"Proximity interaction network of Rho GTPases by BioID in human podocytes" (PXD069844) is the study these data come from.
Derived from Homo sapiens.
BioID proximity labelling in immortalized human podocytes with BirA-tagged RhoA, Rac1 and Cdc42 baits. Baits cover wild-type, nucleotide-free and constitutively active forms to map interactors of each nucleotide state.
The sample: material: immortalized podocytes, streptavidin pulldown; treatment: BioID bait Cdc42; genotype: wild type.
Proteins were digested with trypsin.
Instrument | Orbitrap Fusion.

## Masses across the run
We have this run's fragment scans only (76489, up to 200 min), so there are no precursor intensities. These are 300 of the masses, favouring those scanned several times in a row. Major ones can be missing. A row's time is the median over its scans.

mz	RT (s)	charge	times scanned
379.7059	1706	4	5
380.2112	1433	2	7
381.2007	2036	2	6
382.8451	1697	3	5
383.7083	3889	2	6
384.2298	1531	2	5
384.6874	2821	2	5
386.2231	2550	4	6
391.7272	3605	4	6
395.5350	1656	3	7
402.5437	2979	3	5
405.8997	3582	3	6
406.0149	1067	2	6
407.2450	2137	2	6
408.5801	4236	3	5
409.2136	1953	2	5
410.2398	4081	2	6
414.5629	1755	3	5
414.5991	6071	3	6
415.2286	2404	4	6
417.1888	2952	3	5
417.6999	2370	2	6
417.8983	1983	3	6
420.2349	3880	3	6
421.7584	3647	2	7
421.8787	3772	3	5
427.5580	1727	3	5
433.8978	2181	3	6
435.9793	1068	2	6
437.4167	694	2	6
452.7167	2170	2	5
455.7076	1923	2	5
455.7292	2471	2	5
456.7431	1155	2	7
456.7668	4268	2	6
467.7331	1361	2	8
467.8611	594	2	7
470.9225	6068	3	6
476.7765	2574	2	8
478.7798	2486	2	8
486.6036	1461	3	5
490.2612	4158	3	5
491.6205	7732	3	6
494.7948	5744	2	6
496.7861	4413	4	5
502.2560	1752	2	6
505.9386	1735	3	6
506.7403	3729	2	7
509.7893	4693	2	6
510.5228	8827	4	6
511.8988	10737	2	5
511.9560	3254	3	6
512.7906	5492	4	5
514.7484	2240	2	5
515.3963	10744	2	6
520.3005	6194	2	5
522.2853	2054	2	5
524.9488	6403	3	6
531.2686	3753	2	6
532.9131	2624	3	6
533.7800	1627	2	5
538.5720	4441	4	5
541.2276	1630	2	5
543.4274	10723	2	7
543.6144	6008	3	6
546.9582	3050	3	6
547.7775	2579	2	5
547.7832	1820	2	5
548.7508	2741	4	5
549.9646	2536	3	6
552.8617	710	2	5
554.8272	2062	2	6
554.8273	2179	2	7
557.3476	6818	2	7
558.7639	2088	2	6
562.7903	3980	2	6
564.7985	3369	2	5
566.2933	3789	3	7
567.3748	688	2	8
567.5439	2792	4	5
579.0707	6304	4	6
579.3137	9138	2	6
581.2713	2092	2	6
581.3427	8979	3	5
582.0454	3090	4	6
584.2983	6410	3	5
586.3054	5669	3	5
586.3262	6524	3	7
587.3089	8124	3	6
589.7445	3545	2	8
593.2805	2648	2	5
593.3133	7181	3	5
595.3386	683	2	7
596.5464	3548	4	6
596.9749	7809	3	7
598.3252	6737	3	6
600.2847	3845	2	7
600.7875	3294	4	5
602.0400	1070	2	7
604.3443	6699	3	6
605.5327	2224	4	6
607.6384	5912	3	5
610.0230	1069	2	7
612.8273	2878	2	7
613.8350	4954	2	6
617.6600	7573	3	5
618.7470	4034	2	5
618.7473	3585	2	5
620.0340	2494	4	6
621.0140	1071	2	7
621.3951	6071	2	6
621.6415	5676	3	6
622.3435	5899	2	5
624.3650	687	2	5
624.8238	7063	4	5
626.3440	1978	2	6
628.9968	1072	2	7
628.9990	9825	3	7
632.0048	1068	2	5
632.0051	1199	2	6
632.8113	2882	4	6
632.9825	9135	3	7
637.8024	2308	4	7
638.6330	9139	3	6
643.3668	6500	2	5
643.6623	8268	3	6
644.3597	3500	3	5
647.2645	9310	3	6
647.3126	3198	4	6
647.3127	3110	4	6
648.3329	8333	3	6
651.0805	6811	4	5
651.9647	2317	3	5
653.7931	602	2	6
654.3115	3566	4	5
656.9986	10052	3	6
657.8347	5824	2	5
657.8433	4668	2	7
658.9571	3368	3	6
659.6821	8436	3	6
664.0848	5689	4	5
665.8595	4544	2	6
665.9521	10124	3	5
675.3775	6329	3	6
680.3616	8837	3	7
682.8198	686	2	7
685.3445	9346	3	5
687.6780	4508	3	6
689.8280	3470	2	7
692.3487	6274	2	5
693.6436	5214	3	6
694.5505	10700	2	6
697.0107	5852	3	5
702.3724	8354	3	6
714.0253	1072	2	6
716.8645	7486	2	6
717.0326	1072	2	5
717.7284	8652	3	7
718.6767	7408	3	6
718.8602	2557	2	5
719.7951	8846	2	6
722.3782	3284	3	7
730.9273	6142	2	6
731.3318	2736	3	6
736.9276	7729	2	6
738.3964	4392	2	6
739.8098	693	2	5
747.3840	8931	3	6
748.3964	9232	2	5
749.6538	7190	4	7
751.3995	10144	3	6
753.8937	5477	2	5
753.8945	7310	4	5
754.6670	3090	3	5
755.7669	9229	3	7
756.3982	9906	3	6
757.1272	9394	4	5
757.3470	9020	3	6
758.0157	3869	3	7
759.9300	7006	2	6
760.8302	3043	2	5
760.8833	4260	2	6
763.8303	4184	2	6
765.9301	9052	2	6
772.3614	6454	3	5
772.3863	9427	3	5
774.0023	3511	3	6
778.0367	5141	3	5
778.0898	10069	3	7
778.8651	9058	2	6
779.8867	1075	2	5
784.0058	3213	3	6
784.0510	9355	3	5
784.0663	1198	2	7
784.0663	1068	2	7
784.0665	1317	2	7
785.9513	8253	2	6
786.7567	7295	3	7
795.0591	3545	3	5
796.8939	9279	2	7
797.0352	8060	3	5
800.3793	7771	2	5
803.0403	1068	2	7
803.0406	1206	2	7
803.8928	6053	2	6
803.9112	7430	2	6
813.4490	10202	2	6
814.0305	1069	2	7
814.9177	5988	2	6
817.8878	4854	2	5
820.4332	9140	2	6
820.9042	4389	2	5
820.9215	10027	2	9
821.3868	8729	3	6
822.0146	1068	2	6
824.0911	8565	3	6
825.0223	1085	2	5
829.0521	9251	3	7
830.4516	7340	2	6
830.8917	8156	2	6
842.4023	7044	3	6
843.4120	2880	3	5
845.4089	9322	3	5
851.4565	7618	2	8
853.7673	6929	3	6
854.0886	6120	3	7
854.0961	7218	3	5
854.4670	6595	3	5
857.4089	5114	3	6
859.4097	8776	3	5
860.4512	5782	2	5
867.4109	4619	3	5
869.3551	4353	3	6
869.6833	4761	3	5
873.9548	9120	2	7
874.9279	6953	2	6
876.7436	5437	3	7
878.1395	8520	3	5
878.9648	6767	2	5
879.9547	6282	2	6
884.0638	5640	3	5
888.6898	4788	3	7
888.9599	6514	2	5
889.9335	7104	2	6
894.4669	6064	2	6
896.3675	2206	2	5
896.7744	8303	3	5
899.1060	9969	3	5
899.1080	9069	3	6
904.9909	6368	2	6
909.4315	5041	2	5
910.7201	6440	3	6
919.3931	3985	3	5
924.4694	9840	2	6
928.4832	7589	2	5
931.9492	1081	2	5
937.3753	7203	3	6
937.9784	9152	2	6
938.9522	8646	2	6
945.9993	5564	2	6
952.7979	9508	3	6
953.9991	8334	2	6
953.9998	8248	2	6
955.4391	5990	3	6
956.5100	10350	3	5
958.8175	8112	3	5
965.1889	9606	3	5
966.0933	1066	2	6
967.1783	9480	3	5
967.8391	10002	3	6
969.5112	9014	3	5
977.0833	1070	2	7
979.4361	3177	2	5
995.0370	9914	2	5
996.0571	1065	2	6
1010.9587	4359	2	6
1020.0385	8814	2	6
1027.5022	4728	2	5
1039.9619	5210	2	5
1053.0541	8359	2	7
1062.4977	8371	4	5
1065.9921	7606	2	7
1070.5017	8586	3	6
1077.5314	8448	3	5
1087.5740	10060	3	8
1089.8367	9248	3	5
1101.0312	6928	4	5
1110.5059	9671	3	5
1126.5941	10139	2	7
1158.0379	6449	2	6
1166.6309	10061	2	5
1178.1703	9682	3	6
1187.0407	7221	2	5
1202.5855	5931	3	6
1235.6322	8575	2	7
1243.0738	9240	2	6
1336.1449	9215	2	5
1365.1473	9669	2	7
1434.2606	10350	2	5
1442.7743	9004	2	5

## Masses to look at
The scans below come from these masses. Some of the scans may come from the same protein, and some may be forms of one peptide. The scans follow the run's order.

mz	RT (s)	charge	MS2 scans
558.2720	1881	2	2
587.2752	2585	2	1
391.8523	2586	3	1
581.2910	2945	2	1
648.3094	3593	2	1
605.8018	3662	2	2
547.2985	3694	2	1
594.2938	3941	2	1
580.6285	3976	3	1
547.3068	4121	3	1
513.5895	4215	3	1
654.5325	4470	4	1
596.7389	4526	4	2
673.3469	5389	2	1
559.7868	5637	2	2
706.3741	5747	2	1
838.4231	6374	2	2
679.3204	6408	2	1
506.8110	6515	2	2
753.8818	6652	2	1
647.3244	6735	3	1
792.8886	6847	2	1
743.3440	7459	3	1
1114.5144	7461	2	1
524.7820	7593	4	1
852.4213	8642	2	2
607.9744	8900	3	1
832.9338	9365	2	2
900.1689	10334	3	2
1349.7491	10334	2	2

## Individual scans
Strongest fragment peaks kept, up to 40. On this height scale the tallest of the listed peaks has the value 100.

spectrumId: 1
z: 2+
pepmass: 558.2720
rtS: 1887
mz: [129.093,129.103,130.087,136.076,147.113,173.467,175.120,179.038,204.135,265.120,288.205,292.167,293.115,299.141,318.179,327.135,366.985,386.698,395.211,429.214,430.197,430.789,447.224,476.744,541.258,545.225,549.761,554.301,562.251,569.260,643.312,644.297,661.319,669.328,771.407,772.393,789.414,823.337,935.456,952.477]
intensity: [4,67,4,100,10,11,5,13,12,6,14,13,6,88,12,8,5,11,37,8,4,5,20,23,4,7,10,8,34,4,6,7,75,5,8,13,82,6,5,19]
ID: YYKVDENGK
ID confidence: 0.99
Next best: n/a
Protein: Ubiquitin-ribosomal protein eS31 fusion protein (RPS27A, P62979)
Ions assigned: 129.103 y1-H2O | 130.087 y1-NH3 | 136.076 immonium Y | 147.113 y1 | 204.135 y2 | 292.167 YK internal | 299.141 a2 | 318.179 y3 | 327.135 b2 | 386.698 y7-NH3++ | 395.211 y7++ | 429.214 y4-H2O | 430.197 y4-NH3 | 447.224 y4 | 476.744 y8++ | 545.225 y5-NH3 | 549.761 parent-NH3++ | 554.301 b4 | 562.251 y5 | 643.312 y6-H2O | 644.297 y6-NH3 | 661.319 y6 | 669.328 b5 | 771.407 y7-H2O | 772.393 y7-NH3 | 789.414 y7 | 935.456 y8-NH3 | 952.477 y8

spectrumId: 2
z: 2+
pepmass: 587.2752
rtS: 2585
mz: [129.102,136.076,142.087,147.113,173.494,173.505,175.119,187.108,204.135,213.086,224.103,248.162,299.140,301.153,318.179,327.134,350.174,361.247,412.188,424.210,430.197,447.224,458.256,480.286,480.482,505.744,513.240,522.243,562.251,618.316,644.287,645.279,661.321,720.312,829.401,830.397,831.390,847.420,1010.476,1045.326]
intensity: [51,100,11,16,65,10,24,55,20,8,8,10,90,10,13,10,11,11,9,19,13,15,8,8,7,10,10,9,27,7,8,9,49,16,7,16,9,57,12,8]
Compared with scan 1, the neutral mass is about 58.01 Da heavier. Shared peaks include scan 1's b2, y1, y2, y3, y4, y5 and y6. Moved by the same mass, divided by the ion's charge: scan 1's y7 to 847.420, y7++ to 424.210, y8 to 1010.476, y8++ to 505.744.
ID: YYK[+58.0055]VDENGK
ID confidence: 0.75
Next best: n/a
Protein: Ubiquitin-ribosomal protein eS31 fusion protein (RPS27A, P62979), if the peptide is right
Ions assigned: 129.102 y1-H2O | 136.076 immonium Y | 147.113 y1 | 187.108 y2-NH3 | 204.135 y2 | 299.140 a2 | 301.153 y3-NH3 | 318.179 y3 | 327.134 b2 | 350.174 YK[+58.0055] internal | 424.210 y7++ | 430.197 y4-NH3 | 447.224 y4 | 505.744 y8++ | 513.240 b3 | 562.251 y5 | 644.287 y6-NH3 | 661.321 y6 | 829.401 y7-H2O | 830.397 y7-NH3 | 847.420 y7 | 1010.476 y8

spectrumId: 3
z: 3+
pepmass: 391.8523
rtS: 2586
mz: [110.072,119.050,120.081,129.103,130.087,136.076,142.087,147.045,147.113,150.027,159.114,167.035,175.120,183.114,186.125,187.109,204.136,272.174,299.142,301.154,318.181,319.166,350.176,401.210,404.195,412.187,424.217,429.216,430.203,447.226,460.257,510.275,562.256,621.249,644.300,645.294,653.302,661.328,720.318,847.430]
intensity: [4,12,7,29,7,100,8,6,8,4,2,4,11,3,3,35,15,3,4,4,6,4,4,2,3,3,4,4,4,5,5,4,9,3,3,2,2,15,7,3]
Relative to scan 1, this peptide measures about 58.01 Da heavier. The peaks in common include scan 1's y1, y2, y3, y4, y5 and y6. Moved by the same mass, divided by the ion's charge: scan 1's y7 to 847.430, y7++ to 424.217.
ID: YYK[+58.0055]VDENGK
ID confidence: 0.75
Next best: n/a
Protein: Ubiquitin-ribosomal protein eS31 fusion protein (RPS27A, P62979), if the peptide is right
Ions assigned: 129.103 y1-H2O | 130.087 y1-NH3 | 136.076 immonium Y | 147.113 y1 | 186.125 y2-H2O | 187.109 y2-NH3 | 204.136 y2 | 299.142 a2 | 301.154 y3-NH3 | 318.181 y3 | 350.176 YK[+58.0055] internal | 401.210 K[+58.0055]VD internal | 424.217 y7++ | 429.216 y4-H2O | 430.203 y4-NH3 | 447.226 y4 | 562.256 y5 | 644.300 y6-NH3 | 661.328 y6 | 847.430 y7

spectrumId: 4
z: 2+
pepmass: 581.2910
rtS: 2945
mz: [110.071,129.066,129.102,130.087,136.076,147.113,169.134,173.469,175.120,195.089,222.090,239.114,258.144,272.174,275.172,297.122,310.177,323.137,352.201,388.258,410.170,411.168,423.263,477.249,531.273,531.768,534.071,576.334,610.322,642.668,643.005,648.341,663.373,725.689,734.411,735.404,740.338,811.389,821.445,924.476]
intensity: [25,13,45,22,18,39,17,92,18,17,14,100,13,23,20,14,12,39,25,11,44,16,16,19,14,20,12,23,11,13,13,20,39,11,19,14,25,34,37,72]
ID: [-17.0265]-QTQSASSTLQK
ID confidence: 0.99
Next best: n/a
Protein: Mitogen-activated protein kinase kinase kinase kinase 4 (MAP4K4, O95819)
Ions assigned: 129.102 y1-H2O | 130.087 y1-NH3 | 147.113 y1 | 258.144 y2-NH3 | 275.172 y2 | 323.137 b3-H2O | 388.258 y3 | 410.170 b4-H2O | 576.334 y5 | 663.373 y6 | 734.411 y7 | 821.445 y8

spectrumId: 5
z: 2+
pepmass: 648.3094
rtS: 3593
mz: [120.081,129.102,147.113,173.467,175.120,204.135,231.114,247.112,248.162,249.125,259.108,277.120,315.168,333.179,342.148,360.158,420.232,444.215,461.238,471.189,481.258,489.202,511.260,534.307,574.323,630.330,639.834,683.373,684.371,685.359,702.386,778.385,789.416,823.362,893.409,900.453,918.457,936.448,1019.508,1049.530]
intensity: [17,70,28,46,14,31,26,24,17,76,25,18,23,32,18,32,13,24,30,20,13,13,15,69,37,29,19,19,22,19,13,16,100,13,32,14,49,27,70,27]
ID: EFTESQLQEGK
ID confidence: 0.99
Next best: n/a
Protein: Transgelin (TAGLN, Q01995)
Ions assigned: 120.081 immonium F | 129.102 y1-H2O | 147.113 y1 | 204.135 y2 | 249.125 a2 | 259.108 b2-H2O | 277.120 b2 | 315.168 y3-H2O | 333.179 y3 | 360.158 b3-H2O | 444.215 y4-NH3 | 461.238 y4 | 489.202 b4-H2O | 574.323 y5 | 684.371 y6-H2O | 685.359 y6-NH3 | 702.386 y6 | 789.416 y7 | 900.453 y8-H2O | 918.457 y8 | 1019.508 y9

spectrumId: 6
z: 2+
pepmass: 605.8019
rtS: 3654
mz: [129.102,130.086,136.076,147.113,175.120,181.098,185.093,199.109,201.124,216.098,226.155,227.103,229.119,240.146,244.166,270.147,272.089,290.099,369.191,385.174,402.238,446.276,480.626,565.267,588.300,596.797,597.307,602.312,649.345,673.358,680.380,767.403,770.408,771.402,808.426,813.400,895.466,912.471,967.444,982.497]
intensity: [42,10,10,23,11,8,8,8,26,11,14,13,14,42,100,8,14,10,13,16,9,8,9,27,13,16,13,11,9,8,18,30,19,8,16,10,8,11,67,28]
ID: [+27.9949]-SSSISSFKDPK
ID confidence: 0.30
Next best: n/a
Protein: Plastin-2 (LCP1, P13796), if the peptide is right
Ions assigned: 129.102 y1-H2O | 130.086 y1-NH3 | 147.113 y1 | 226.155 y2-H2O | 244.166 y2 | 272.089 b3-H2O | 290.099 b3 | 385.174 b4-H2O | 596.797 parent-H2O++ | 808.426 y7 | 967.444 b9

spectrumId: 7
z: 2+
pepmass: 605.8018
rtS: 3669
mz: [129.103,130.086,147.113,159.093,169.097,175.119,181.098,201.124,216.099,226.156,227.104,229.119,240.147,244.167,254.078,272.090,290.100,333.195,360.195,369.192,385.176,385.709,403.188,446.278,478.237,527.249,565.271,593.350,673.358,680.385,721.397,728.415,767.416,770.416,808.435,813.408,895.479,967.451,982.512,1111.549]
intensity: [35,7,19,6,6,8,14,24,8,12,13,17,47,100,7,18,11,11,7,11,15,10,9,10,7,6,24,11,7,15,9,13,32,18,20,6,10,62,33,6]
ID: [+27.9949]-SSSISSFKDPK
ID confidence: 0.70
Next best: S[+27.9949]SSISSFKDPK 0.05; SS[+27.9949]SISSFKDPK 0.05; SSS[+27.9949]ISSFKDPK 0.05
Protein: Plastin-2 (LCP1, P13796)
Ions assigned for the leading candidate: 129.103 y1-H2O | 130.086 y1-NH3 | 147.113 y1 | 226.156 y2-H2O | 244.167 y2 | 272.090 b3-H2O | 290.100 b3 | 385.176 b4-H2O | 403.188 b4 | 478.237 SFKD internal | 721.397 y6 | 808.435 y7 | 967.451 b9

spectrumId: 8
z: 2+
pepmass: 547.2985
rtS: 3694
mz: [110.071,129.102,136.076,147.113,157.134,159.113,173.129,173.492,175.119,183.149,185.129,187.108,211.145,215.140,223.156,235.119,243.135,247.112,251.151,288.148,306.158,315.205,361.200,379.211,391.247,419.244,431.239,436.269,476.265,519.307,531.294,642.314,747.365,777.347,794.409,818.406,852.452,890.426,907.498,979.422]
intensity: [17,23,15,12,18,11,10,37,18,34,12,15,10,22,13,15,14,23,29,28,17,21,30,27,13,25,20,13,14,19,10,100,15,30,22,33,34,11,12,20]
ID: VSLNTYTPAK
ID confidence: 0.90
Next best: n/a
Protein: Inositol hexakisphosphate and diphosphoinositol-pentakisphosphate kinase 2 (PPIP5K2, O43314)
Ions assigned: 129.102 y1-H2O | 136.076 immonium Y | 147.113 y1 | 159.113 a2 | 187.108 b2 | 315.205 y3 | 794.409 y7 | 907.498 y8
Apparently also in the isolation window: IC[+58.0055]ASEIENR, 2+, precursor 546.75. Ions: 175.119 y1 | 531.294 y4 | 747.365 y6 | 818.406 y7 | 979.422 y8

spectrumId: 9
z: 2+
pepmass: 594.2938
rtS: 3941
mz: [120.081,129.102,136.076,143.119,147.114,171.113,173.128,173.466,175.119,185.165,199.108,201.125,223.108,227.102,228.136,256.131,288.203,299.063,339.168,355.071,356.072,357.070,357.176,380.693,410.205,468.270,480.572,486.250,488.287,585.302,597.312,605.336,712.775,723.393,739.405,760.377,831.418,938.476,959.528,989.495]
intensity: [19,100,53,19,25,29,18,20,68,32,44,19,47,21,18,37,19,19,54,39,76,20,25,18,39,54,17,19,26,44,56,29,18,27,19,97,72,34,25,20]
ID: [+27.9949]-GIGTAYEGHVR
ID confidence: 0.85
Next best: n/a
Protein: Serine/threonine-protein kinase MRCK alpha (CDC42BPA, Q5VT25)
Ions assigned: 136.076 immonium Y | 171.113 a2 | 175.119 y1 | 199.108 b2 | 228.136 a3 | 256.131 b3 | 339.168 b4-H2O | 357.176 b4 | 380.693 y6++ | 410.205 b5-H2O | 468.270 y4 | 597.312 y5 | 760.377 y6 | 831.418 y7 | 989.495 y9

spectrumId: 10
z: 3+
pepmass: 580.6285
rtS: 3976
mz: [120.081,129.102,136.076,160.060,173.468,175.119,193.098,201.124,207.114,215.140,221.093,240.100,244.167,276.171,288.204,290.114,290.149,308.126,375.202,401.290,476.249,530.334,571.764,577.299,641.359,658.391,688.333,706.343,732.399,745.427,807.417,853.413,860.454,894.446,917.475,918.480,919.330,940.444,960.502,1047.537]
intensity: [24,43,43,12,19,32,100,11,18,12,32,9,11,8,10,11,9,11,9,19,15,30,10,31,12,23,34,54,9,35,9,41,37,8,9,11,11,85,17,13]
ID: FKGYQQQDSQELLR
ID confidence: 0.99
Next best: n/a
Protein: Ubiquitin carboxyl-terminal hydrolase 16 (USP16, Q9Y5T5)
Ions assigned: 120.081 immonium F | 136.076 immonium Y | 175.119 y1 | 276.171 b2 | 288.204 y2 | 401.290 y3 | 530.334 y4 | 641.359 y5-NH3 | 658.391 y5 | 745.427 y6 | 860.454 y7

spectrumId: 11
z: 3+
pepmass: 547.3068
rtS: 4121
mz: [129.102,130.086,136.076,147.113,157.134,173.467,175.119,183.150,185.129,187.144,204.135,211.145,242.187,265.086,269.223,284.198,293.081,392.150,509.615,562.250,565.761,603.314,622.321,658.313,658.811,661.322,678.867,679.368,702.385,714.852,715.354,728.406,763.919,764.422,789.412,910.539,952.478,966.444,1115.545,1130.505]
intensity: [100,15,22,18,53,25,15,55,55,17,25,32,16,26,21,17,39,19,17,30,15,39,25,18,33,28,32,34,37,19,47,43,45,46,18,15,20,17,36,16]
Compared with scan 1, this peptide measures about 524.37 Da heavier. The peaks in common include that scan's y1, y2, y5, y6, y7 and y8.
ID: LAVLKYYKVDENGK
ID confidence: 0.99
Next best: n/a
Protein: Ubiquitin-ribosomal protein eS31 fusion protein (RPS27A, P62979)
Ions assigned: 129.102 y1-H2O | 130.086 y1-NH3 | 136.076 immonium Y | 147.113 y1 | 157.134 a2 | 185.129 b2 | 204.135 y2 | 242.187 LK internal | 284.198 b3 | 509.615 y13+++ | 562.250 y5 | 622.321 y10++ | 661.322 y6 | 678.867 y11++ | 679.368 y11++ iso1 | 728.406 y12++ | 763.919 y13++ | 764.422 y13++ iso1 | 789.412 y7 | 952.478 y8 | 1115.545 y9

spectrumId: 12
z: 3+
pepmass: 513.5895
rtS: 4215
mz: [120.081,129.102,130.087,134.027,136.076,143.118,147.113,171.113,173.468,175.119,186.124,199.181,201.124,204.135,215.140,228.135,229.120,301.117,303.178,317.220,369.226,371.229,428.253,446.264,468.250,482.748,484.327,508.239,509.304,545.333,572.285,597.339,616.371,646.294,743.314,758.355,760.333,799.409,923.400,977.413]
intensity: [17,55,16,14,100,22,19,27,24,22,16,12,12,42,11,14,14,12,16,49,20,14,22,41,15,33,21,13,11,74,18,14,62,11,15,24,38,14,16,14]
ID: KLENC[+58.0055]NYAVELGK
ID confidence: 0.75
Next best: KIENC[+58.0055]NYAVELGK 0.25
Protein: Plastin-2 (LCP1, P13796) (or a close relative)
Ions assigned for the leading candidate: 129.102 y1-H2O | 130.087 y1-NH3 | 136.076 immonium Y | 143.118 AV-CO internal | 147.113 y1 | 171.113 AV internal | 186.124 y2-H2O | 201.124 VE-CO internal | 204.135 y2 | 229.120 VE internal | 317.220 y3 | 371.229 b3 | 428.253 y4-H2O | 446.264 y4 | 468.250 b4-NH3 | 545.333 y5 | 616.371 y6 | 646.294 b5 | 743.314 b6-NH3 | 760.333 b6 | 923.400 b7 | 977.413 b8-NH3

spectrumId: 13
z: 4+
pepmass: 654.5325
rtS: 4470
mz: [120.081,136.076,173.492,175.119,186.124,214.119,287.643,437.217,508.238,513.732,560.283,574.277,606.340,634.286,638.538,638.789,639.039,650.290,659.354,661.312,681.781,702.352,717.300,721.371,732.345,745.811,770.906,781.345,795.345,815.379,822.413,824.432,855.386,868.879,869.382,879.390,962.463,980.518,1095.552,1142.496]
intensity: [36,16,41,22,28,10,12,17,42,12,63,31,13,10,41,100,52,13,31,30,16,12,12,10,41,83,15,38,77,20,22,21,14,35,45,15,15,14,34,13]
ID: LRREC[+58.0055]PSDEC[+58.0055]GAGVFM[+15.9949]ASHFDR
ID confidence: 0.99
Next best: n/a
Protein: Ubiquitin-ribosomal protein eS31 fusion protein (RPS27A, P62979)
Ions assigned: 120.081 immonium F | 175.119 y1 | 287.643 y4++ | 437.217 y3 | 508.238 b8++ | 513.732 y8++ | 574.277 y4 | 638.538 parent-CH4SO++++ | 638.789 parent-CH4SO++++ iso1 | 639.039 parent-CH4SO++++ iso2 | 661.312 y5 | 681.781 b11++ | 717.300 b12++ | 732.345 y6 | 745.811 b13++ | 795.345 b14++ | 868.879 b15++ | 869.382 b15++ iso1 | 879.390 y7 | 962.463 y8-CH4SO

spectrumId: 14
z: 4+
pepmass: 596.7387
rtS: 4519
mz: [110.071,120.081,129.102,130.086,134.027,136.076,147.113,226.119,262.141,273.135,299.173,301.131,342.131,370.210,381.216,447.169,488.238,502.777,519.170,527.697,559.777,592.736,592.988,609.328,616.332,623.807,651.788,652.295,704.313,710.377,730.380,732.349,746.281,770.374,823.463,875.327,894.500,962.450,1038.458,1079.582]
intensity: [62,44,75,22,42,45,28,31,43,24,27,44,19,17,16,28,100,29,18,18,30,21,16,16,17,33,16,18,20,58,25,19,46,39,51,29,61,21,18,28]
ID: HYC[+58.0055]GKC[+58.0055]C[+58.0055]LTYC[+58.0055]FNKPEDK
ID confidence: 0.99
Next best: n/a
Protein: Ubiquitin-ribosomal protein eS31 fusion protein (RPS27A, P62979)
Ions assigned: 110.071 immonium H | 120.081 immonium F | 129.102 y1-H2O | 130.086 y1-NH3 | 136.076 immonium Y | 147.113 y1 | 262.141 y2 | 273.135 a2 | 301.131 b2 | 342.131 PED internal | 488.238 y4 | 519.170 b4 | 616.332 y5 | 651.788 y10++ | 652.295 y10++ iso1 | 730.380 y6 | 1038.458 y8

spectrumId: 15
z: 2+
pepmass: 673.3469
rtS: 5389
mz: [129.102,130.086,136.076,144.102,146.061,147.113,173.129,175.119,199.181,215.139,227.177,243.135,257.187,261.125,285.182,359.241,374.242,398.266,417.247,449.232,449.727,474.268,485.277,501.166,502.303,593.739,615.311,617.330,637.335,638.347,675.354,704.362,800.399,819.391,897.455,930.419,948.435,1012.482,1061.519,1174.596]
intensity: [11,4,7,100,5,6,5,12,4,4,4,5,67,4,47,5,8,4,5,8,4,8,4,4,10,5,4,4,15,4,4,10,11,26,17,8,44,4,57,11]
ID: no confident match

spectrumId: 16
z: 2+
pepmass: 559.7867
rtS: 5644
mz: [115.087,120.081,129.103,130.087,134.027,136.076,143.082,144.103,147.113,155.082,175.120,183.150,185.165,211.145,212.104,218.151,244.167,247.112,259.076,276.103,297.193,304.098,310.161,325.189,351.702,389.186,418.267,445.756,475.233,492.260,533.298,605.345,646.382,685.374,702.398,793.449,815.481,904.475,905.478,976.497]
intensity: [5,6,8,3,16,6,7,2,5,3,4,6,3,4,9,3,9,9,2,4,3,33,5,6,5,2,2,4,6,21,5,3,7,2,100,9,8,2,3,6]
ID: AAC[+58.0055]LPLPGYR
ID confidence: 0.99
Next best: n/a
Protein: Plastin-2 (LCP1, P13796)
Ions assigned: 115.087 a2 | 136.076 immonium Y | 143.082 b2 | 155.082 PG internal | 175.120 y1 | 183.150 LP-CO internal | 211.145 LP internal | 276.103 a3 | 304.098 b3 | 351.702 y6++ | 475.233 y4-NH3 | 492.260 y4 | 605.345 y5 | 685.374 y6-NH3 | 702.398 y6 | 815.481 y7 | 976.497 y8

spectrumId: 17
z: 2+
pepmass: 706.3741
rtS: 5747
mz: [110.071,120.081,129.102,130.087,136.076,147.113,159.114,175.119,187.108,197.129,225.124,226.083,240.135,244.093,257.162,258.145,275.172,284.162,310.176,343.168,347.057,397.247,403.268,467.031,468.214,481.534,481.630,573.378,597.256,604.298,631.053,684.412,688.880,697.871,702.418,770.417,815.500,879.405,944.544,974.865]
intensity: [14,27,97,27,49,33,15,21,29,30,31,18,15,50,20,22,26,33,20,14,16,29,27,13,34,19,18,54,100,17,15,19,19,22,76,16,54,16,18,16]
ID: [-17.0265]-QLENELEGLKQK
ID confidence: 0.99
Next best: n/a
Protein: Serine/threonine-protein kinase MRCK alpha (CDC42BPA, Q5VT25)
Ions assigned: 129.102 y1-H2O | 130.087 y1-NH3 | 147.113 y1 | 197.129 a2 | 225.124 b2 | 226.083 EN-H2O internal | 244.093 EN internal | 257.162 y2-H2O | 258.145 y2-NH3 | 275.172 y2 | 403.268 y3 | 468.214 b4 | 573.378 y5 | 597.256 b5 | 684.412 y6-H2O | 697.871 parent-NH3++ | 702.418 y6 | 815.500 y7 | 944.544 y8

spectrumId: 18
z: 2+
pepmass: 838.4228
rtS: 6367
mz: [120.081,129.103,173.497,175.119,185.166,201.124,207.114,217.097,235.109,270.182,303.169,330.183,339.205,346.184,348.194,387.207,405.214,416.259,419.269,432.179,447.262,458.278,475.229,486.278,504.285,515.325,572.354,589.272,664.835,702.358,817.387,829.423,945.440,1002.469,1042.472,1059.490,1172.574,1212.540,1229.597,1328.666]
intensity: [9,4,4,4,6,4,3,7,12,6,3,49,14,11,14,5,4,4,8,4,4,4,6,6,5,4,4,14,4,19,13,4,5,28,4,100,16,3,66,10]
ID: FSLVGIGGQDLNEGNR
ID confidence: 0.99
Next best: n/a
Protein: Plastin-2 (LCP1, P13796)
Ions assigned: 120.081 immonium F | 175.119 y1 | 201.124 SL internal | 207.114 a2 | 217.097 b2-H2O | 235.109 b2 | 270.182 LVG internal | 330.183 b3-H2O | 346.184 y3 | 348.194 b3 | 419.269 a4 | 447.262 b4 | 475.229 y4 | 486.278 b5-H2O | 504.285 b5 | 589.272 y5 | 664.835 y13++ | 702.358 y6 | 817.387 y7 | 829.423 parent-H2O++ | 945.440 y8 | 1002.469 y9 | 1042.472 y10-NH3 | 1059.490 y10 | 1172.574 y11 | 1229.597 y12 | 1328.666 y13

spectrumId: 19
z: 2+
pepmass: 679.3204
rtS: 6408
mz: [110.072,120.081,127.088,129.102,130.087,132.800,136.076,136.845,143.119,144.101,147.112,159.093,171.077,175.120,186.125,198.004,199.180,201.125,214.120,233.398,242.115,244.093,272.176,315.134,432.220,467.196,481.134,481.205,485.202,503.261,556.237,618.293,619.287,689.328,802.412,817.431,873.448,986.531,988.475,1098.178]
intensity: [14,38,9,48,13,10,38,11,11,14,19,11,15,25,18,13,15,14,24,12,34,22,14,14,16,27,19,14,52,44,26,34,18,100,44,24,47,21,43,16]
ID: [+27.9949]-NVQDAIADAEQR
ID confidence: 0.90
Next best: n/a
Protein: Keratin, type II cytoskeletal 2 epidermal (KRT2, P35908) (or a close relative), a common contaminant
Ions assigned: 175.120 y1 | 214.120 a2 | 242.115 b2 | 244.093 QD internal | 315.134 QDA internal | 432.220 y3 | 467.196 b4-H2O | 485.202 b4 | 503.261 y4 | 556.237 b5 | 618.293 y5 | 689.328 y6 | 802.412 y7 | 873.448 y8 | 988.475 y9

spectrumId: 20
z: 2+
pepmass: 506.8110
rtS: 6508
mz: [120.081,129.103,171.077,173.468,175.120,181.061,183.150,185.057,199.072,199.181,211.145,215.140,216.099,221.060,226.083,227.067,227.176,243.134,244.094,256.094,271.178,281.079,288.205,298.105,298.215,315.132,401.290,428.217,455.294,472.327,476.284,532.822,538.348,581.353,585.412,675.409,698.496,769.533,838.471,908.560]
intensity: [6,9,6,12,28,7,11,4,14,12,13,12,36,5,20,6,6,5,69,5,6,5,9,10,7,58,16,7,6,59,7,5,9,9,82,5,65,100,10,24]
ID: NEALIALLR
ID confidence: 0.99
Next best: n/a
Protein: Plastin-2 (LCP1, P13796)
Ions assigned: 175.120 y1 | 199.181 LI-CO internal | 216.099 a2 | 226.083 b2-H2O | 227.067 b2-NH3 | 227.176 LI internal | 244.094 b2 | 271.178 y2-NH3 | 288.205 y2 | 298.105 b3-NH3 | 298.215 ALI internal | 315.132 b3 | 401.290 y3 | 428.217 b4 | 472.327 y4 | 585.412 y5 | 698.496 y6 | 769.533 y7

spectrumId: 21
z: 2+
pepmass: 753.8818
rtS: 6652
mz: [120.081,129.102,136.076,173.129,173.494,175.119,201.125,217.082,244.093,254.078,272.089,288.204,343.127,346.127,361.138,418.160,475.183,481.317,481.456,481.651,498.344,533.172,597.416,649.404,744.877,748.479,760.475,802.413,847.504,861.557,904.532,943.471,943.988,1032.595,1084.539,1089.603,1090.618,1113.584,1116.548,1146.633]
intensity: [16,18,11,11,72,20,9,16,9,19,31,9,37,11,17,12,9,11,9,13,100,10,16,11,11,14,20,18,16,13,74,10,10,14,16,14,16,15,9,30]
ID: [+27.9949]-SSSAGGQGSYVPLLR
ID confidence: 0.80
Next best: n/a
Protein: Lipolysis-stimulated lipoprotein receptor (LSR, Q86X29), if the peptide is right
Ions assigned: 136.076 immonium Y | 175.119 y1 | 272.089 b3-H2O | 288.204 y2 | 343.127 b4-H2O | 361.138 b4 | 418.160 b5 | 475.183 b6 | 481.317 y4-NH3 | 498.344 y4 | 597.416 y5 | 744.877 parent-H2O++ | 760.475 y6 | 847.504 y7 | 904.532 y8 | 1032.595 y9 | 1089.603 y10 | 1146.633 y11

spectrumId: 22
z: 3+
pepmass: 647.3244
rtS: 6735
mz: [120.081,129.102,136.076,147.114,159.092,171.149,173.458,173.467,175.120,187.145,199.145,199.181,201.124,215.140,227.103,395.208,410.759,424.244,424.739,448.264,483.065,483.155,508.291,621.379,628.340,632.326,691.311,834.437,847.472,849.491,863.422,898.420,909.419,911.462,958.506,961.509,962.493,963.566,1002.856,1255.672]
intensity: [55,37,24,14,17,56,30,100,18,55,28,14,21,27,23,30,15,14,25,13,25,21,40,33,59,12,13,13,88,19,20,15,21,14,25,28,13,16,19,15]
ID: VVFTC[+58.0055]QATANPEILGYR
ID confidence: 0.90
Next best: n/a
Protein: Kin of IRRE-like protein 1 (KIRREL1, Q96J84)
Ions assigned: 120.081 immonium F | 136.076 immonium Y | 171.149 a2 | 175.120 y1 | 199.145 b2 | 395.208 y3 | 424.244 y7++ | 508.291 y4 | 621.379 y5 | 847.472 y7 | 961.509 y8

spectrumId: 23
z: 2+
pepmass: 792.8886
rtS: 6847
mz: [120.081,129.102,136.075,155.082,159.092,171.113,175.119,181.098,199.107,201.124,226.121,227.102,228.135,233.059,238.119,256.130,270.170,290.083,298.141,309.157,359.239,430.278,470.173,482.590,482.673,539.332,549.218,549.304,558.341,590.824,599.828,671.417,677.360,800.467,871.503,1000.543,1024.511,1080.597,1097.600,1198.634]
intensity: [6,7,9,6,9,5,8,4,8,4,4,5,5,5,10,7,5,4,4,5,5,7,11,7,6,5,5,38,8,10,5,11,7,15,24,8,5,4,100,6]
ID: C[+58.0055]AGPTPEAELQALAR
ID confidence: 0.99
Next best: n/a
Protein: Ribosome biogenesis regulatory protein homolog (RRS1, Q15050)
Ions assigned: 155.082 GP internal | 171.113 PT-CO internal | 175.119 y1 | 181.098 PT-H2O internal | 199.107 PT internal | 226.121 AGP internal | 227.102 PE internal | 233.059 b2 | 238.119 GPT-H2O internal | 256.130 GPT internal | 290.083 b3 | 298.141 PEA internal | 359.239 y3 | 430.278 y4 | 470.173 b5-H2O | 549.304 y10++ | 558.341 y5 | 590.824 y11-H2O++ | 599.828 y11++ | 671.417 y6 | 800.467 y7 | 871.503 y8 | 1000.543 y9 | 1097.600 y10 | 1198.634 y11

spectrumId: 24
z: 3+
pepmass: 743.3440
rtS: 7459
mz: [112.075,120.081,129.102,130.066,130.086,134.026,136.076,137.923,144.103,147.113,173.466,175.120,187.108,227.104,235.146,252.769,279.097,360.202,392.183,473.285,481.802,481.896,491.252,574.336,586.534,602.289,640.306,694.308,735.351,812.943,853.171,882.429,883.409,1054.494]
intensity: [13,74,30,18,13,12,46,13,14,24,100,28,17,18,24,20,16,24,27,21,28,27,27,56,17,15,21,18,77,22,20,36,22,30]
ID: VYEVVNEDPETAFC[+58.0055]TLANR
ID confidence: 0.99
Next best: n/a
Protein: Ubiquitin carboxyl-terminal hydrolase 16 (USP16, Q9Y5T5)
Ions assigned: 120.081 immonium F | 136.076 immonium Y | 175.120 y1 | 227.104 PE internal | 235.146 a2 | 360.202 y3 | 392.183 b3 | 473.285 y4 | 491.252 b4 | 574.336 y5 | 735.351 y6 | 882.429 y7 | 1054.494 y9

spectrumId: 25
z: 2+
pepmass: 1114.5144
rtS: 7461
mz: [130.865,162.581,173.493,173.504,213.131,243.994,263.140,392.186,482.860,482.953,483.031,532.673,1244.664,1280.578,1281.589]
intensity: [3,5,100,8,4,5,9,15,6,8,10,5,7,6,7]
ID: VYEVVNEDPETAFC[+58.0055]TLANR
ID confidence: 0.60
Next best: n/a
Protein: Ubiquitin carboxyl-terminal hydrolase 16 (USP16, Q9Y5T5), if the peptide is right
Ions assigned: 263.140 b2 | 392.186 b3 | 1280.578 y11 | 1281.589 y11 iso1

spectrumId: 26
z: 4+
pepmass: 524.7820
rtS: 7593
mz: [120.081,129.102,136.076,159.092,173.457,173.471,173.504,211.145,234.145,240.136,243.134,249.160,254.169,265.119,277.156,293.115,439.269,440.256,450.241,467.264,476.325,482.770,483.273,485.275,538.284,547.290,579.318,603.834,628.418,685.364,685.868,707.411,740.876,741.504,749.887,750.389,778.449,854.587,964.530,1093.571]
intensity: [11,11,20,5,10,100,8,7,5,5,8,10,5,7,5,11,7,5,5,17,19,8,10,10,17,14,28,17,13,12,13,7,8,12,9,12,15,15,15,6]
ID: EKNILEYLEWAKPFTSK
ID confidence: 0.99
Next best: n/a
Protein: Serine/threonine-protein kinase MRCK alpha (CDC42BPA, Q5VT25)
Ions assigned: 120.081 immonium F | 129.102 y1-H2O | 136.076 immonium Y | 234.145 y2 | 240.136 b2-H2O | 243.134 LE internal | 249.160 YL-CO internal | 265.119 EY-CO internal | 277.156 YL internal | 293.115 EY internal | 467.264 b4-H2O | 482.770 y8++ | 483.273 WAKP internal | 485.275 b4 | 538.284 y9-H2O++ | 547.290 y9++ | 579.318 y5 | 603.834 y10++ | 685.364 y11++ | 685.868 y11++ iso1 | 707.411 y6 | 740.876 y12-H2O++ | 749.887 y12++ | 750.389 y12++ iso1 | 778.449 y7 | 964.530 y8 | 1093.571 y9

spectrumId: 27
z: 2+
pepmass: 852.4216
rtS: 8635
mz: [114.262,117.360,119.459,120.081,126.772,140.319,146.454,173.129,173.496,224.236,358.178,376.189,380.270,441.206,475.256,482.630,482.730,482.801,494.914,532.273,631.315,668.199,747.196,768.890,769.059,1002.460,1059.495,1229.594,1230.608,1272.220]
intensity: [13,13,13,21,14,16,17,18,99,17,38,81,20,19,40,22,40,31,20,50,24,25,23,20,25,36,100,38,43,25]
ID: [+27.9949]-FSLVGIGGQDLNEGNR
ID confidence: 0.40
Next best: n/a
Protein: Plastin-2 (LCP1, P13796), if the peptide is right
Ions assigned: 120.081 immonium F | 358.178 b3-H2O | 376.189 b3 | 475.256 b4 | 532.273 b5 | 1002.460 y9 | 1059.495 y10 | 1229.594 b12 | 1230.608 b12 iso1

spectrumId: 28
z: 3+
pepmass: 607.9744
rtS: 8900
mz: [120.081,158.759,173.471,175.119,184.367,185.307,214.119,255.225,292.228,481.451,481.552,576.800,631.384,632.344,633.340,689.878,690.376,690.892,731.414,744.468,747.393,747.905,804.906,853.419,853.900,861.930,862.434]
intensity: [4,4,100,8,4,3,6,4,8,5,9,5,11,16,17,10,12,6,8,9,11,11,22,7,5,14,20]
ID: unknown

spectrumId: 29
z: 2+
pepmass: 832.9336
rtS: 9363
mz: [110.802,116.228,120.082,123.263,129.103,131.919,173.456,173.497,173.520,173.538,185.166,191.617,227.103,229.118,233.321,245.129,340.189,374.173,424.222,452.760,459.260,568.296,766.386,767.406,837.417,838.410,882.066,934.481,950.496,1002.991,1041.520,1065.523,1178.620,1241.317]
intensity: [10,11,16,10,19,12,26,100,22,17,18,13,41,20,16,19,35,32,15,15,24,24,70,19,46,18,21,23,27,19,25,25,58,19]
ID: FPEILDLAPFC[+58.0055]TLK
ID confidence: 0.99
Next best: n/a
Protein: Ubiquitin carboxyl-terminal hydrolase 16 (USP16, Q9Y5T5)
Ions assigned: 120.082 immonium F | 129.103 y1-H2O | 245.129 b2 | 340.189 PEI internal | 374.173 b3 | 568.296 PEILD internal | 766.386 y6 | 837.417 y7 | 950.496 y8 | 1065.523 y9 | 1178.620 y10

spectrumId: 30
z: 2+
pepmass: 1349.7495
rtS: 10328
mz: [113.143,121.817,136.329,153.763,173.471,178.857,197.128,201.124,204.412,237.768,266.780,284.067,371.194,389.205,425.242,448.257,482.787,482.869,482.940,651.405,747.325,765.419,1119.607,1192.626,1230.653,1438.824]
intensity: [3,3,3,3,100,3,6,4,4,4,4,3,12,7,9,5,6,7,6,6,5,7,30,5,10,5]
ID: ISTSLPVLDLIDAIQPGSINYDLLK
ID confidence: 0.60
Next best: n/a
Protein: Plastin-2 (LCP1, P13796), if the peptide is right
Ions assigned: 201.124 b2 | 371.194 b4-H2O | 389.205 b4 | 425.242 PVLD internal | 651.405 PVLDLI internal | 765.419 y6 | 1119.607 y10 | 1230.653 y11-NH3

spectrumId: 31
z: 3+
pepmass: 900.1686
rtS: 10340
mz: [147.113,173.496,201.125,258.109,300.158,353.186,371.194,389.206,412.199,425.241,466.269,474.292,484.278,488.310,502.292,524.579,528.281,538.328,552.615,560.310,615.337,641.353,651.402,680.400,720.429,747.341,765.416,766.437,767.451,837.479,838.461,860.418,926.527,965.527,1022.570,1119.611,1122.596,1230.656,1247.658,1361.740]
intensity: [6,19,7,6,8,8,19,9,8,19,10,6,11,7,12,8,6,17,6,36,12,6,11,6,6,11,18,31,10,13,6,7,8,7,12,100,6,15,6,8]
ID: ISTSLPVLDLIDAIQPGSINYDLLK
ID confidence: 0.90
Next best: n/a
Protein: Plastin-2 (LCP1, P13796)
Ions assigned: 147.113 y1 | 201.125 b2 | 300.158 IDA internal | 371.194 b4-H2O | 389.206 b4 | 425.241 PVLD internal | 474.292 a5 | 484.278 b5-H2O | 488.310 y4 | 502.292 b5 | 538.328 PVLDL internal | 560.310 y10++ | 615.337 y11-H2O++ | 680.400 b7-H2O | 765.416 y6 | 926.527 b9 | 965.527 y8 | 1022.570 y9 | 1119.611 y10 | 1230.656 y11-NH3 | 1247.658 y11

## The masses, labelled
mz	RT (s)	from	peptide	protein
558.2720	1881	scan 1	YYKVDENGK	RPS27A
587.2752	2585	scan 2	YYK[+58.0055]VDENGK (uncertain)	RPS27A, if the peptide is right
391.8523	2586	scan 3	YYK[+58.0055]VDENGK (uncertain)	RPS27A, if the peptide is right
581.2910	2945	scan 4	[-17.0265]-QTQSASSTLQK	MAP4K4
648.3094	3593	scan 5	EFTESQLQEGK	TAGLN
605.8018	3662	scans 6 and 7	[+27.9949]-SSSISSFKDPK (site uncertain)	LCP1
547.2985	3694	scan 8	VSLNTYTPAK	PPIP5K2
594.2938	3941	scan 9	[+27.9949]-GIGTAYEGHVR	CDC42BPA
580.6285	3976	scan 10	FKGYQQQDSQELLR	USP16
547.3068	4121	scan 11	LAVLKYYKVDENGK	RPS27A
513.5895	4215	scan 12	KLENC[+58.0055]NYAVELGK (I or L uncertain)	LCP1 (or a close relative)
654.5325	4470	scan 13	LRREC[+58.0055]PSDEC[+58.0055]GAGVFM[+15.9949]ASHFDR	RPS27A
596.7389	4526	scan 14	HYC[+58.0055]GKC[+58.0055]C[+58.0055]LTYC[+58.0055]FNKPEDK	RPS27A
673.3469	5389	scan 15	not assigned	-
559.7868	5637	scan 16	AAC[+58.0055]LPLPGYR	LCP1
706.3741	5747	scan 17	[-17.0265]-QLENELEGLKQK	CDC42BPA
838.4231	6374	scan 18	FSLVGIGGQDLNEGNR	LCP1
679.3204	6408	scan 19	[+27.9949]-NVQDAIADAEQR	KRT2 (or a close relative), a contaminant
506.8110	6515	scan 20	NEALIALLR	LCP1
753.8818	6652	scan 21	[+27.9949]-SSSAGGQGSYVPLLR (uncertain)	LSR, if the peptide is right
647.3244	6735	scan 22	VVFTC[+58.0055]QATANPEILGYR	KIRREL1
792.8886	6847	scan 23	C[+58.0055]AGPTPEAELQALAR	RRS1
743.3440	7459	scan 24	VYEVVNEDPETAFC[+58.0055]TLANR	USP16
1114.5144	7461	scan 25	VYEVVNEDPETAFC[+58.0055]TLANR (uncertain)	USP16, if the peptide is right
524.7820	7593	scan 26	EKNILEYLEWAKPFTSK	CDC42BPA
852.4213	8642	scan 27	[+27.9949]-FSLVGIGGQDLNEGNR (only a guess)	LCP1, if the peptide is right
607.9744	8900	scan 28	not assigned	-
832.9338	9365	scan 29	FPEILDLAPFC[+58.0055]TLK	USP16
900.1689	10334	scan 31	ISTSLPVLDLIDAIQPGSINYDLLK	LCP1
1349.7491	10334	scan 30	ISTSLPVLDLIDAIQPGSINYDLLK (uncertain)	LCP1, if the peptide is right

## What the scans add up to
- Scans 1, 11, 13 and 14: 4 peptides of Ubiquitin-ribosomal protein eS31 fusion protein (RPS27A, P62979). These scans cover residues 100-113 and 117-156 of its 156 residues. Scans 2 and 3 may belong here too.
- Scans 7, 12, 16, 18, 20 and 31: 6 peptides of Plastin-2 (LCP1, P13796). These scans cover residues 40-49, 245-253, 456-468, 473-488 and 535-570 of its 627 residues. 1 of the peptides could also come from a close relative. Scans 6, 27 and 30 may belong here too.
- Scans 9, 17 and 26: 3 peptides of Serine/threonine-protein kinase MRCK alpha (CDC42BPA, Q5VT25). These scans cover residues 50-66, 658-669 and 1080-1090 of its 1732 residues.
- Scans 10, 24 and 29: 3 peptides of Ubiquitin carboxyl-terminal hydrolase 16 (USP16, Q9Y5T5). These scans cover residues 292-305, 605-623 and 716-729 of its 823 residues. Scan 25 may belong here too.